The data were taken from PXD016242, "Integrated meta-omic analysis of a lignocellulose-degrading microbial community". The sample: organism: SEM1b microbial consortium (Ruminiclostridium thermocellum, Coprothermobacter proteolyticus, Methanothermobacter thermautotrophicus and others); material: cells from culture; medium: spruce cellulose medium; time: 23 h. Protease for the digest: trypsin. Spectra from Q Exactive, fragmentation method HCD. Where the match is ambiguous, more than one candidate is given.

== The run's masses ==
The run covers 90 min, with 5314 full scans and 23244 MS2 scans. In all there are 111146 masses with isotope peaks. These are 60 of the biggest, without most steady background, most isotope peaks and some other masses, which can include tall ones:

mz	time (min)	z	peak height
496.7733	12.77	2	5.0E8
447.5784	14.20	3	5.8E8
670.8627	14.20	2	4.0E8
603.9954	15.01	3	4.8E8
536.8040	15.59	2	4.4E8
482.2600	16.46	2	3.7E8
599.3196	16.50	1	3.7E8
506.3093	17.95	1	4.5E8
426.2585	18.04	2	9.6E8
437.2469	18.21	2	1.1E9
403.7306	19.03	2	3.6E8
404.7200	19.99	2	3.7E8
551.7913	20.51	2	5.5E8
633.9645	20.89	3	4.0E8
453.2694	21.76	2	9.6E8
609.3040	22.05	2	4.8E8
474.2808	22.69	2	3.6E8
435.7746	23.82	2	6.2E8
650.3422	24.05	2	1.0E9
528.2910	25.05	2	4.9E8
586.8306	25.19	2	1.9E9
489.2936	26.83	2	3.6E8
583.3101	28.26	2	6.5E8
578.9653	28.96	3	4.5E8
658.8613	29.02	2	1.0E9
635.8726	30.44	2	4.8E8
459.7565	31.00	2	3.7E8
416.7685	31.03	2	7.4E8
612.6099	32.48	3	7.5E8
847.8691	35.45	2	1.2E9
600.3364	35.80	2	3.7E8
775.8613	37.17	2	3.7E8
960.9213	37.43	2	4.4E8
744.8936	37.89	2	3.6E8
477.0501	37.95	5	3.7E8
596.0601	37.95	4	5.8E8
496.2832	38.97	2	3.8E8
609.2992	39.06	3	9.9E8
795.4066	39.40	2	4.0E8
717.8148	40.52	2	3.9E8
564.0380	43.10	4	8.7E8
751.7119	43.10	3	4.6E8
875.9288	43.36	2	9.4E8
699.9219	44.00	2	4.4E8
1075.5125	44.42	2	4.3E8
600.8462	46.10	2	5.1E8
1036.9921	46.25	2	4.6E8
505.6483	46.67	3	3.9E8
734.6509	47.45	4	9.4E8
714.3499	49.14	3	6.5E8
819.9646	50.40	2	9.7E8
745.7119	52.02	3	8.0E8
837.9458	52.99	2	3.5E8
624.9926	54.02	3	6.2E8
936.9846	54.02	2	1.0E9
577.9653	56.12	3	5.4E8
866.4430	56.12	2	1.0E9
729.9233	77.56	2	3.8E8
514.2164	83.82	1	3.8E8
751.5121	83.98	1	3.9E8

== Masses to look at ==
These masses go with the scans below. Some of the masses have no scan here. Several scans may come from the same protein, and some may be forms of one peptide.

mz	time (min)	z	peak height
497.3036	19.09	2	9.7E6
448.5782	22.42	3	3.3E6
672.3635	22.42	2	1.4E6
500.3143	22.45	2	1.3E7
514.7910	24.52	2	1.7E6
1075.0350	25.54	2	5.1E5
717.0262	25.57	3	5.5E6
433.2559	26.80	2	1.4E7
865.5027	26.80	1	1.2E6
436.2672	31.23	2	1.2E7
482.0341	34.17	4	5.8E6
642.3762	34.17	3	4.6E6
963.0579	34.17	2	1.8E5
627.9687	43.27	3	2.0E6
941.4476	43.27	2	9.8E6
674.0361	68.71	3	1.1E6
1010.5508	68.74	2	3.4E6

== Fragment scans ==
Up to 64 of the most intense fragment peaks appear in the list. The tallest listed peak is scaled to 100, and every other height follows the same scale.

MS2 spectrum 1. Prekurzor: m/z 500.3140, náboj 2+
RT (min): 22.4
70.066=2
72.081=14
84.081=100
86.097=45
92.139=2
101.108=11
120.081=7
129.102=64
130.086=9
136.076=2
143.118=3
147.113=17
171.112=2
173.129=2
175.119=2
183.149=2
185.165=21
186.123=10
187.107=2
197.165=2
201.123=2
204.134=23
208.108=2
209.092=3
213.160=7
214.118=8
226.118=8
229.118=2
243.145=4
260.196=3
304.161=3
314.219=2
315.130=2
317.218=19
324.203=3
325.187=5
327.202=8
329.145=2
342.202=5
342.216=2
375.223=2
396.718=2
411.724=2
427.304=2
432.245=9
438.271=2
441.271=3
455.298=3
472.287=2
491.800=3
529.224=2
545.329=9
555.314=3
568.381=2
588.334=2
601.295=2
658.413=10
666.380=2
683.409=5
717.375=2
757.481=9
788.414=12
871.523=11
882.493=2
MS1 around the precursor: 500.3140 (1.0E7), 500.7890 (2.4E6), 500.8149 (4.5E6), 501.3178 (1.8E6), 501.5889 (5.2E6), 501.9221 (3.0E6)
Peak assignments:
mz,ion
147.113,y1 +K
204.134,y2 +G
317.218,y3 +L
432.245,y4 +D
545.329,y5 +I
658.413,y6 +I
757.481,y7 +V
871.523,y8 +N
243.145,b2 +KN
342.216,b3 +V
455.298,b4 +I
568.381,b5 +I
683.409,b6 +D
129.102,y1-H2O
130.086,y1-NH3
186.123,y2-H2O
187.107,y2-NH3
226.118,b2-NH3
324.203,b3-H2O
325.187,b3-NH3
438.271,b4-NH3
666.380,b6-NH3
101.108,a1
314.219,a3
427.304,a4
491.800,p-NH3++
143.118,int LG-CO
171.112,int LG
185.165,int VI-CO
201.123,int ID-CO
213.160,int VI
214.118,int NV
229.118,int ID
327.202,int NVI
342.202,int IID
441.271,int VIID
72.081,imm V
84.081,imm K-NH3
86.097,imm L/I
Match: KNVIIDLGK
Confidence in the match: high, 99%
Source protein: Transcription termination/antitermination protein NusA (nusA, A3DE47, Acetivibrio thermocellus)

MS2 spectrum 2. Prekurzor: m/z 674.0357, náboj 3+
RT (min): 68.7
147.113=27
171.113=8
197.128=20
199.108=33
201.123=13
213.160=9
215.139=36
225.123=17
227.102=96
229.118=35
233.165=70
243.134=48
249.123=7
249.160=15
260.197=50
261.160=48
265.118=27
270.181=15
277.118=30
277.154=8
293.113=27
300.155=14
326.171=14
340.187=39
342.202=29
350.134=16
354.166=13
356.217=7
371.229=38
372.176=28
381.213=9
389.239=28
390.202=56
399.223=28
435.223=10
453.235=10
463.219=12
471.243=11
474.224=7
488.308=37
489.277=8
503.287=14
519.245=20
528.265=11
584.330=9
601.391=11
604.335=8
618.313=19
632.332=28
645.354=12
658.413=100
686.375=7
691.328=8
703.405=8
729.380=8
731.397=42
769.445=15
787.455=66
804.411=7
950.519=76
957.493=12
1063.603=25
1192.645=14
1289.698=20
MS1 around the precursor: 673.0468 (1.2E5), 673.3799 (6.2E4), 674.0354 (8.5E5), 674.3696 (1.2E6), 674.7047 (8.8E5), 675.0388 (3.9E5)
Peak assignments:
mz,ion
147.113,y1 +K
260.197,y2 +I
389.239,y3 +E
488.308,y4 +V
601.391,y5 +I
658.413,y6 +G
787.455,y7 +E
950.519,y8 +Y
1063.603,y9 +I
1192.645,y10 +E
1289.698,y11 +P
645.354,y11++
261.160,b2 +LF
390.202,b3 +E
503.287,b4 +L
632.332,b5 +E
731.397,b6 +V
957.493,b8 +PE
371.229,y3-H2O
769.445,y7-H2O
686.375,y12-NH3++
233.165,a2
604.335,a5
703.405,a6
171.113,int GI
197.128,int VP
199.108,int PE-CO
201.123,int EV-CO
213.160,int IV
215.139,int EL-CO
225.123,int EL-H2O
227.102,int PE
229.118,int EV
243.134,int EL
249.123,int FE-CO
249.160,int IY-CO
265.118,int YE-CO
270.181,int GIV
277.118,int FE
277.154,int IY
293.113,int YE
300.155,int EGI
326.171,int EVP
340.187,int PEI
342.202,int LEV
350.134,int YEG
354.166,int ELE-H2O
372.176,int ELE
399.223,int EGIV
463.219,int IYEG
471.243,int ELEV
519.245,int FELE
Match: LFELEVPEIYEGIVEIK
Confidence in the match: high, 99%
Source protein: Transcription termination/antitermination protein NusA (nusA, A3DE47, Acetivibrio thermocellus)

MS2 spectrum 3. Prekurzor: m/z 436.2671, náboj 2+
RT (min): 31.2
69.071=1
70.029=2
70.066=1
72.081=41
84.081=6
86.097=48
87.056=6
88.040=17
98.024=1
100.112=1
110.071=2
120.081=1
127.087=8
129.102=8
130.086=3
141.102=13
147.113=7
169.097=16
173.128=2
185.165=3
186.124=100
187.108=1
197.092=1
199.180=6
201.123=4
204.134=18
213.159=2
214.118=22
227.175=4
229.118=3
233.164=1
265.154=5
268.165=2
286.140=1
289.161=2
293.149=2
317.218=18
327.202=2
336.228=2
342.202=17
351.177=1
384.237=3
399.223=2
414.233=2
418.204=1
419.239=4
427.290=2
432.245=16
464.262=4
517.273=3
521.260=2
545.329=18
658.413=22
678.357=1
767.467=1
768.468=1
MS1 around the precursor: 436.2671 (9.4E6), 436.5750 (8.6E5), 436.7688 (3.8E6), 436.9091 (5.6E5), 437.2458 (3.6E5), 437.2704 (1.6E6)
Compared with scan 1, this peptide measures about 128.09 Da lighter. Recurring here: scan 1's y1, y2, y3, y4, y5 and y6. Moved by the same mass: that scan's b3 to 214.118 (b2 here), b4 to 327.202 (b3 here).
Peak assignments:
mz,ion
147.113,y1 +K
204.134,y2 +G
317.218,y3 +L
432.245,y4 +D
545.329,y5 +I
658.413,y6 +I
214.118,b2 +NV
327.202,b3 +I
129.102,y1-H2O
130.086,y1-NH3
187.108,y2-NH3
414.233,y4-H2O
197.092,b2-NH3
87.056,a1
186.124,a2
185.165,int VI-CO
199.180,int II-CO
201.123,int ID-CO
213.159,int VI
227.175,int II
229.118,int ID
286.140,int DLG
342.202,int IID
399.223,int IDLG
72.081,imm V
84.081,imm K-NH3
86.097,imm L/I
88.040,imm D
Match: NVIIDLGK
Confidence in the match: high, 99%
Source protein: Transcription termination/antitermination protein NusA (nusA, A3DE47, Acetivibrio thermocellus)

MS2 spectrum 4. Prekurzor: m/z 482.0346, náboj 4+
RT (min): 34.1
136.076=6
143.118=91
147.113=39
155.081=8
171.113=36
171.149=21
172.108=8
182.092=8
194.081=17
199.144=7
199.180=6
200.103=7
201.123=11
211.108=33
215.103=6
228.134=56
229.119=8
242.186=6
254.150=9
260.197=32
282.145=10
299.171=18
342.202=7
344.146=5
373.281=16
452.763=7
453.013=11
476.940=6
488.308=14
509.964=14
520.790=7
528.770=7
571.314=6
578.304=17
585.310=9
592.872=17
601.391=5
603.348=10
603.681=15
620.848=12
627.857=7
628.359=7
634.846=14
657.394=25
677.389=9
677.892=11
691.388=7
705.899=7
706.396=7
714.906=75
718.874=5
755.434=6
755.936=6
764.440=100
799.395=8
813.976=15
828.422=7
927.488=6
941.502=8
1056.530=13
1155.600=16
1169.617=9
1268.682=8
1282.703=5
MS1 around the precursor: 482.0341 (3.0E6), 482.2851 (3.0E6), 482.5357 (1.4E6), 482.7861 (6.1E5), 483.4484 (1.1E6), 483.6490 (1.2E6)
Peak assignments:
mz,ion
147.113,y1 +K
260.197,y2 +I
373.281,y3 +I
488.308,y4 +D
601.391,y5 +I
592.872,y10++
657.394,y11++ +E
714.906,y12++ +D
476.940,y12+++
764.440,y13++ +V
509.964,y13+++
813.976,y14++ +V
228.134,b2 +VQ
299.171,b3 +A
242.186,y2-H2O
705.899,y12-H2O++
706.396,y12-NH3++
755.434,y13-H2O++
211.108,b2-NH3
282.145,b3-NH3
143.118,int AV-CO
171.113,int AV
171.149,int VV-CO
172.108,int QA-CO
199.144,int VV
200.103,int QA
201.123,int ID-CO
215.103,int VD
229.119,int ID
342.202,int IDI
344.146,int VDE
755.936,y13-H2O++ 13C
Match: VQAVVDELRGEKIDIIK
Confidence in the match: high, 99%
Source protein: Transcription termination/antitermination protein NusA (nusA, A3DE47, Acetivibrio thermocellus)

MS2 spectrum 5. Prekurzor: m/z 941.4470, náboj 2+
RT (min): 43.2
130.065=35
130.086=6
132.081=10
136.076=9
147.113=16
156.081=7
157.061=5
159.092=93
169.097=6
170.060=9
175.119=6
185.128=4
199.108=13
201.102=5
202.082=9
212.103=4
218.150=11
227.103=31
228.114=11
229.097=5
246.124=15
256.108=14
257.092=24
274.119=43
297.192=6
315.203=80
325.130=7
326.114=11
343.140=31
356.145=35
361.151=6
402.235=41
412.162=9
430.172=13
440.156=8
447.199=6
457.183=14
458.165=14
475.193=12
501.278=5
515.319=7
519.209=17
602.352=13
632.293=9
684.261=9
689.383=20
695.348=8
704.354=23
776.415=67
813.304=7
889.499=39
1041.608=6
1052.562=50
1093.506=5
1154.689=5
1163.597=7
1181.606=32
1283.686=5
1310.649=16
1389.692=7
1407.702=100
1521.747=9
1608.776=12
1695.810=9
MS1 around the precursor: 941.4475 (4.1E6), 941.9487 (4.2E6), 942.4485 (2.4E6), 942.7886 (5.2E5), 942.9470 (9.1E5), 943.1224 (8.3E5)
Peak assignments:
mz,ion
147.113,y1 +K
218.150,y2 +A
315.203,y3 +P
402.235,y4 +S
515.319,y5 +L
602.352,y6 +S
689.383,y7 +S
776.415,y8 +S
889.499,y9 +I
1052.562,y10 +Y
1181.606,y11 +E
1310.649,y12 +E
1407.702,y13 +P
704.354,y13++
1521.747,y14 +N
1608.776,y15 +S
1695.810,y16 +S
274.119,b2 +WS
361.151,b3 +S
475.193,b4 +N
130.086,y1-NH3
297.192,y3-H2O
1163.597,y11-H2O
1389.692,y13-H2O
695.348,y13-H2O++
256.108,b2-H2O
343.140,b3-H2O
457.183,b4-H2O
458.165,b4-NH3
684.261,b6-NH3
813.304,b7-NH3
246.124,a2
447.199,a4
169.097,int PA
199.108,int PE-CO
202.082,int SN
212.103,int NP
227.103,int PE
356.145,int PEE
519.209,int PEEY
632.293,int PEEYI
136.076,imm Y
159.092,imm W
Match: WSSNPEEYISSSLSPAK
Confidence in the match: high, 99%
Source protein: Transcription termination/antitermination protein NusA (nusA, A3DE47, Acetivibrio thermocellus)

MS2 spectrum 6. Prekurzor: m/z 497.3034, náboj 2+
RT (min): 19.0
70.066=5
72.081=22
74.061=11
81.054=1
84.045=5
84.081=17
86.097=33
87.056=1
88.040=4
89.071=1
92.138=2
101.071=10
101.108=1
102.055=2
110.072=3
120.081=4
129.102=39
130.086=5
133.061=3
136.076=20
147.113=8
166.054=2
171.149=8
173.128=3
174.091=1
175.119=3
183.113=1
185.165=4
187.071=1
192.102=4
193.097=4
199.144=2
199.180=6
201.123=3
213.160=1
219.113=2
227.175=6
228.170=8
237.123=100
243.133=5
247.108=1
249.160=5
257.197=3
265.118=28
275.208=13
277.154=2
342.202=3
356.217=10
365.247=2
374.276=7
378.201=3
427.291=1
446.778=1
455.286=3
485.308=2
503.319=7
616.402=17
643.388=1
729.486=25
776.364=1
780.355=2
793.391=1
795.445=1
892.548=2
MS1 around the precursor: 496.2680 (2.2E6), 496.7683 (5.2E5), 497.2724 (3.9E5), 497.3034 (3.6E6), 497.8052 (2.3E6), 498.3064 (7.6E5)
Peak assignments:
mz,ion
147.113,y1 +K
275.208,y2 +K
374.276,y3 +V
503.319,y4 +E
616.402,y5 +I
729.486,y6 +I
365.247,y6++
892.548,y7 +Y
446.778,y7++
265.118,b2 +TY
378.201,b3 +I
129.102,y1-H2O
130.086,y1-NH3
257.197,y2-H2O
485.308,y4-H2O
247.108,b2-H2O
74.061,a1
237.123,a2
199.180,int II-CO
227.175,int II
228.170,int VK
243.133,int IE
249.160,int YI-CO
277.154,int YI
342.202,int IEV
356.217,int IIE
455.286,int IIEV
72.081,imm V
84.045,imm E-H2O
84.081,imm K-NH3
86.097,imm L/I
101.108,imm K
102.055,imm E
136.076,imm Y
Match: TYIIEVKK
Confidence in the match: high, 99%
Source protein: Transcription termination/antitermination protein NusA (nusA, A3DE47, Acetivibrio thermocellus)

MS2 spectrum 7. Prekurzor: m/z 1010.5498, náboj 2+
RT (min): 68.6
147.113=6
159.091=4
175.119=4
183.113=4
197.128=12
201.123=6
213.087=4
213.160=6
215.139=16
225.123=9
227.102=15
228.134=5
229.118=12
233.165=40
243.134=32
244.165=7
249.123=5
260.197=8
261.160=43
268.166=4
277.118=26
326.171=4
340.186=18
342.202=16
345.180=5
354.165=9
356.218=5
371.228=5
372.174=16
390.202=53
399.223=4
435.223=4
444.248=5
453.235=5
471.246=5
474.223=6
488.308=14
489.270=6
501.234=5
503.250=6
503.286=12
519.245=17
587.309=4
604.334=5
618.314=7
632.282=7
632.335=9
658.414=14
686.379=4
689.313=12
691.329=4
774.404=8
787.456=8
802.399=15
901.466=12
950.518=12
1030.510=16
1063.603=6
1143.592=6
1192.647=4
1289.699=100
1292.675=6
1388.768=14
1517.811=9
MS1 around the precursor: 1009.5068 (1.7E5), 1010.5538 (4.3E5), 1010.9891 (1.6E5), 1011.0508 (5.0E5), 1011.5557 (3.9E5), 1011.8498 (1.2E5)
Same neutral mass as scan 2, at another charge and at about the same time. Recurring here: that scan's y2, y4, y6, y7, y8, y9, y10 and y11.
Peak assignments:
mz,ion
147.113,y1 +K
260.197,y2 +I
488.308,y4 +VE
658.414,y6 +GI
787.456,y7 +E
950.518,y8 +Y
1063.603,y9 +I
1192.647,y10 +E
1289.699,y11 +P
1388.768,y12 +V
1517.811,y13 +E
261.160,b2 +LF
390.202,b3 +E
503.286,b4 +L
632.335,b5 +E
371.228,y3-H2O
686.379,y12-NH3++
233.165,a2
604.334,a5
197.128,int VP
201.123,int EV-CO
213.160,int IV
215.139,int EL-CO
225.123,int EL-H2O
227.102,int PE
229.118,int EV
243.134,int EL
249.123,int FE-CO
277.118,int FE
326.171,int EVP
340.186,int PEI
342.202,int LEV
354.165,int ELE-H2O
372.174,int ELE
399.223,int EGIV
471.246,int ELEV
503.250,int PEIY
519.245,int FELE
689.313,int PEIYEG
Match: LFELEVPEIYEGIVEIK
Confidence in the match: high, 99%
Source protein: Transcription termination/antitermination protein NusA (nusA, A3DE47, Acetivibrio thermocellus)

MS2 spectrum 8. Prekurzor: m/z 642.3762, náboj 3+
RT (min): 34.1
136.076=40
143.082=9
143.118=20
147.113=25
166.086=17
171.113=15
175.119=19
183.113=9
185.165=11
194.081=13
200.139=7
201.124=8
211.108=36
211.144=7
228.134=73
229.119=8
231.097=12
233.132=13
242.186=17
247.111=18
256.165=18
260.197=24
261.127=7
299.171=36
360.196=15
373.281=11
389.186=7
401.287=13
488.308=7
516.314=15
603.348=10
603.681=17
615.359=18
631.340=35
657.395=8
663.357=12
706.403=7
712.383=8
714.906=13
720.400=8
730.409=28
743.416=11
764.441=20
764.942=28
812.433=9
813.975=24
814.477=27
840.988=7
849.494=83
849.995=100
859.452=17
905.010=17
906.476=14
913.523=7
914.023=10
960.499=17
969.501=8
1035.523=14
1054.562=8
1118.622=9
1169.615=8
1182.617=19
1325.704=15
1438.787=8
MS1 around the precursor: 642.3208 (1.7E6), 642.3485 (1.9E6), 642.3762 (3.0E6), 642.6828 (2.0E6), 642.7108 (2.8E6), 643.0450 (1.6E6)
The same neutral mass as scan 4, in a different charge state and at about the same time. The peaks in common include scan 4's y1, y2, y3, y4, y11++, y12++, y13++ and y14++.
Peak assignments:
mz,ion
147.113,y1 +K
260.197,y2 +I
373.281,y3 +I
488.308,y4 +D
657.395,y11++
714.906,y12++ +D
764.441,y13++ +V
813.975,y14++ +V
849.494,y15++ +A
913.523,y16++ +Q
228.134,b2 +VQ
299.171,b3 +A
242.186,y2-H2O
840.988,y15-NH3++
905.010,y16-NH3++
211.108,b2-NH3
200.139,a2
764.942,y13++ 13C
814.477,y14++ 13C
849.995,y15++ 13C
914.023,y16++ 13C
Match: VQAVVDELRGEKIDIIK
Confidence in the match: high, 99%
Source protein: Transcription termination/antitermination protein NusA (nusA, A3DE47, Acetivibrio thermocellus)

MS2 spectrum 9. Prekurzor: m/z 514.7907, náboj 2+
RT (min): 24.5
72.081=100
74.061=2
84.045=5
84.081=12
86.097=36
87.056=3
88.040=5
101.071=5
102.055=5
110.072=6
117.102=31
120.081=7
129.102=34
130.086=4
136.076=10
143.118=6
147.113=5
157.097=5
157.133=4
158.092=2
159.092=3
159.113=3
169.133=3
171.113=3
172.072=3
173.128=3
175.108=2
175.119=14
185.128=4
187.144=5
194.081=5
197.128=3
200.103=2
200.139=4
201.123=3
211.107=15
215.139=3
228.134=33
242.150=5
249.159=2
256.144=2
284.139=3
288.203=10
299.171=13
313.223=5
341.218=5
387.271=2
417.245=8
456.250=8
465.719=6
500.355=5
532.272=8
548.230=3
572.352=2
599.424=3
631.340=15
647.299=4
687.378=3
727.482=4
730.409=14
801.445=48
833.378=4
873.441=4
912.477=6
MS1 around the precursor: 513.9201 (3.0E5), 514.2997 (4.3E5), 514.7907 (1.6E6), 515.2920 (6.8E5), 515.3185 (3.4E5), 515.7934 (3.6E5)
Peak assignments:
mz,ion
175.119,y1 +R
288.203,y2 +L
417.245,y3 +E
532.272,y4 +D
631.340,y5 +V
730.409,y6 +V
801.445,y7 +A
228.134,b2 +VQ
299.171,b3 +A
158.092,y1-NH3
912.477,y8-NH3
456.250,y8-H2O++
211.107,b2-NH3
200.139,a2
143.118,int AV-CO
171.113,int AV
200.103,int QA
72.081,imm V
84.045,imm E-H2O
86.097,imm L/I
88.040,imm D
101.071,imm Q
102.055,imm E
Match: VQAVVDELR
Confidence in the match: high, 99%
Source protein: Transcription termination/antitermination protein NusA (nusA, A3DE47, Acetivibrio thermocellus)

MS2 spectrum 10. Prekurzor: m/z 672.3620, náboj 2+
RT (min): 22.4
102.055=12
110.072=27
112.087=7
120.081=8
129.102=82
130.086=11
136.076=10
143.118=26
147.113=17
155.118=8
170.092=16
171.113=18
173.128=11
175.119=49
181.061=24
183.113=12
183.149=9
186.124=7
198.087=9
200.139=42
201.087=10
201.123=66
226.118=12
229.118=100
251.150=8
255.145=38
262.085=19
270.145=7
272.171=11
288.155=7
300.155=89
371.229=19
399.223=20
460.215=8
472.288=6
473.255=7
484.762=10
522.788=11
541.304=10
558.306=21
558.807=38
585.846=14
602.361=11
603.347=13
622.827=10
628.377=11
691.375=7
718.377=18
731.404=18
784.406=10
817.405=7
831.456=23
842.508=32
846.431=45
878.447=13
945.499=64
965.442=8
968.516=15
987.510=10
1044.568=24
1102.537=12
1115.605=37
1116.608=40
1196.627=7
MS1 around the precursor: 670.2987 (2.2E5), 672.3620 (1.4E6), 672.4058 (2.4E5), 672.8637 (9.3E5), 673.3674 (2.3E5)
Peak assignments:
mz,ion
147.113,y1 +K
602.361,y5
731.404,y6 +E
846.431,y7 +D
945.499,y8 +V
473.255,y8++
1044.568,y9 +V
522.788,y9++
1115.605,y10 +A
558.306,y10++
622.827,y11++ +Q[Deamidated]
229.118,b2 +VQ[Deamidated]
300.155,b3 +A
399.223,b4 +V
129.102,y1-H2O
130.086,y1-NH3
201.123,a2
371.229,a4
143.118,int AV-CO
171.113,int AV
201.087,int Q[Deamidated]A
102.055,imm E
112.087,imm R-NH3
1116.608,y10 13C
Match: VQ[Deamidated]AVVDELRGEK
Confidence in the match: high, 99%
Source protein: Transcription termination/antitermination protein NusA (nusA, A3DE47, Acetivibrio thermocellus)

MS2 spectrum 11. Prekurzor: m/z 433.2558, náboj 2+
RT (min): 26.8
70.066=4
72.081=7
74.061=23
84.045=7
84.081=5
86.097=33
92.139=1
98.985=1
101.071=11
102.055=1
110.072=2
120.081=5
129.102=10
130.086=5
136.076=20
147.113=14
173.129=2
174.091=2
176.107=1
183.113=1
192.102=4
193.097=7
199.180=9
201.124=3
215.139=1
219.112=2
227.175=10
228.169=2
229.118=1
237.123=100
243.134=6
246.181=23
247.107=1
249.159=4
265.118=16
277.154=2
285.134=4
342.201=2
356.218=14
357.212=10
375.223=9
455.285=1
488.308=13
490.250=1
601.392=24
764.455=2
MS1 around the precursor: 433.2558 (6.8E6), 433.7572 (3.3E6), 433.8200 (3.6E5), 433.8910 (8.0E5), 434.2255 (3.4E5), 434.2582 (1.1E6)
Compared with scan 6, this peptide measures about 128.10 Da lighter. Recurring here: that scan's b2 and y1. Shifted by that mass: that scan's y3 to 246.181 (y2 here), y4 to 375.223 (y3 here), y5 to 488.308 (y4 here), y6 to 601.392 (y5 here), y7 to 764.455 (y6 here).
Peak assignments:
mz,ion
147.113,y1 +K
246.181,y2 +V
375.223,y3 +E
488.308,y4 +I
601.392,y5 +I
764.455,y6 +Y
265.118,b2 +TY
129.102,y1-H2O
130.086,y1-NH3
228.169,y2-H2O
357.212,y3-H2O
247.107,b2-H2O
74.061,a1
237.123,a2
199.180,int II-CO
201.124,int EV-CO
215.139,int IE-CO
227.175,int II
229.118,int EV
243.134,int IE
249.159,int YI-CO
277.154,int YI
342.201,int IEV
356.218,int IIE
455.285,int IIEV
72.081,imm V
84.045,imm E-H2O
84.081,imm K-NH3
86.097,imm L/I
102.055,imm E
136.076,imm Y
Match: TYIIEVK
Confidence in the match: high, 99%
Source protein: Transcription termination/antitermination protein NusA (nusA, A3DE47, Acetivibrio thermocellus)

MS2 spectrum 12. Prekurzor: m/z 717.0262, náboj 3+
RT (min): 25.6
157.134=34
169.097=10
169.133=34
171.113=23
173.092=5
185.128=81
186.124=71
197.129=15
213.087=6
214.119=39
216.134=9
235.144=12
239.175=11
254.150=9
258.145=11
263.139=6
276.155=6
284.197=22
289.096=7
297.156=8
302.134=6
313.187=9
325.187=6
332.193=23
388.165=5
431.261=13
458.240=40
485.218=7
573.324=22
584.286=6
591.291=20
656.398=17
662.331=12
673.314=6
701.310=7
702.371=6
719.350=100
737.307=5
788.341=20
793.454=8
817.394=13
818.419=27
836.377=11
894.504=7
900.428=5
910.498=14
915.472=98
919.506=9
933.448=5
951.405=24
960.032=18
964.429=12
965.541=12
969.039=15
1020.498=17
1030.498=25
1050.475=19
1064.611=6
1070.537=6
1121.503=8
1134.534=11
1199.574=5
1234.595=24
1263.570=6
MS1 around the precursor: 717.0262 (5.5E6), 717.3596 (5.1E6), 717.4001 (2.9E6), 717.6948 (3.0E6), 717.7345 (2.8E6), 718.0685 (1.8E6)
Peak assignments:
mz,ion
332.193,y3 +GQK
431.261,y4 +V
216.134,y4++
591.291,y5 +C[Carbamidomethyl]
662.331,y6 +A
719.350,y7 +G
818.419,y8 +V
915.472,y9 +P
458.240,y9++
1030.498,y10 +D
185.128,b2 +IA
284.197,b3 +V
1020.498,b9
1234.595,b11 +VD
258.145,y2-NH3
900.428,b17-H2O++
157.134,a2
169.133,int PV-CO
171.113,int AV
186.124,int NV-CO
197.129,int PV
213.087,int DP
214.119,int NV
235.144,int VY-CO
254.150,int PVG
263.139,int VY
289.096,int GAC[Carbamidomethyl]
325.187,int PVGA
388.165,int VGAC[Carbamidomethyl]
485.218,int PVGAC[Carbamidomethyl]
584.286,int PVGAC[Carbamidomethyl]V
Match: IAVYSKDENVDPVGAC[Carbamidomethyl]VGQK
Confidence in the match: high, 99%
Source protein: Transcription termination/antitermination protein NusA (nusA, A3DE47, Acetivibrio thermocellus)

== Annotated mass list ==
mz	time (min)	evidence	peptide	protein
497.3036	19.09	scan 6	TYIIEVKK	nusA
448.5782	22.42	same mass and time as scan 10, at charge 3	VQ[Deamidated]AVVDELRGEK	nusA
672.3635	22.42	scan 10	VQ[Deamidated]AVVDELRGEK	nusA
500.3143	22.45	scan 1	KNVIIDLGK	nusA
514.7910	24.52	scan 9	VQAVVDELR	nusA
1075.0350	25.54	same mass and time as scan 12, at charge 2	IAVYSKDENVDPVGAC[Carbamidomethyl]VGQK	nusA
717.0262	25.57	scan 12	IAVYSKDENVDPVGAC[Carbamidomethyl]VGQK	nusA
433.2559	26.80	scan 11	TYIIEVK	nusA
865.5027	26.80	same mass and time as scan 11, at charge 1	TYIIEVK	nusA
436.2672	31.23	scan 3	NVIIDLGK	nusA
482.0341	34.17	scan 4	VQAVVDELRGEKIDIIK	nusA
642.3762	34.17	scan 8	VQAVVDELRGEKIDIIK	nusA
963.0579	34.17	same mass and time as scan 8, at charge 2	VQAVVDELRGEKIDIIK	nusA
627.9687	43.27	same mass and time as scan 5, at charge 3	WSSNPEEYISSSLSPAK	nusA
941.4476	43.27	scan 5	WSSNPEEYISSSLSPAK	nusA
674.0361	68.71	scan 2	LFELEVPEIYEGIVEIK	nusA
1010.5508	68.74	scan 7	LFELEVPEIYEGIVEIK	nusA

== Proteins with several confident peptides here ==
- Scans 1, 2, 3, 4, 5, 6, 7, 8, 9, 10, 11 and 12: 10 peptides of Transcription termination/antitermination protein NusA (nusA, A3DE47, Acetivibrio thermocellus). These scans cover residues 148-156, 180-187, 207-223, 235-254 and 258-291 of its 404 residues.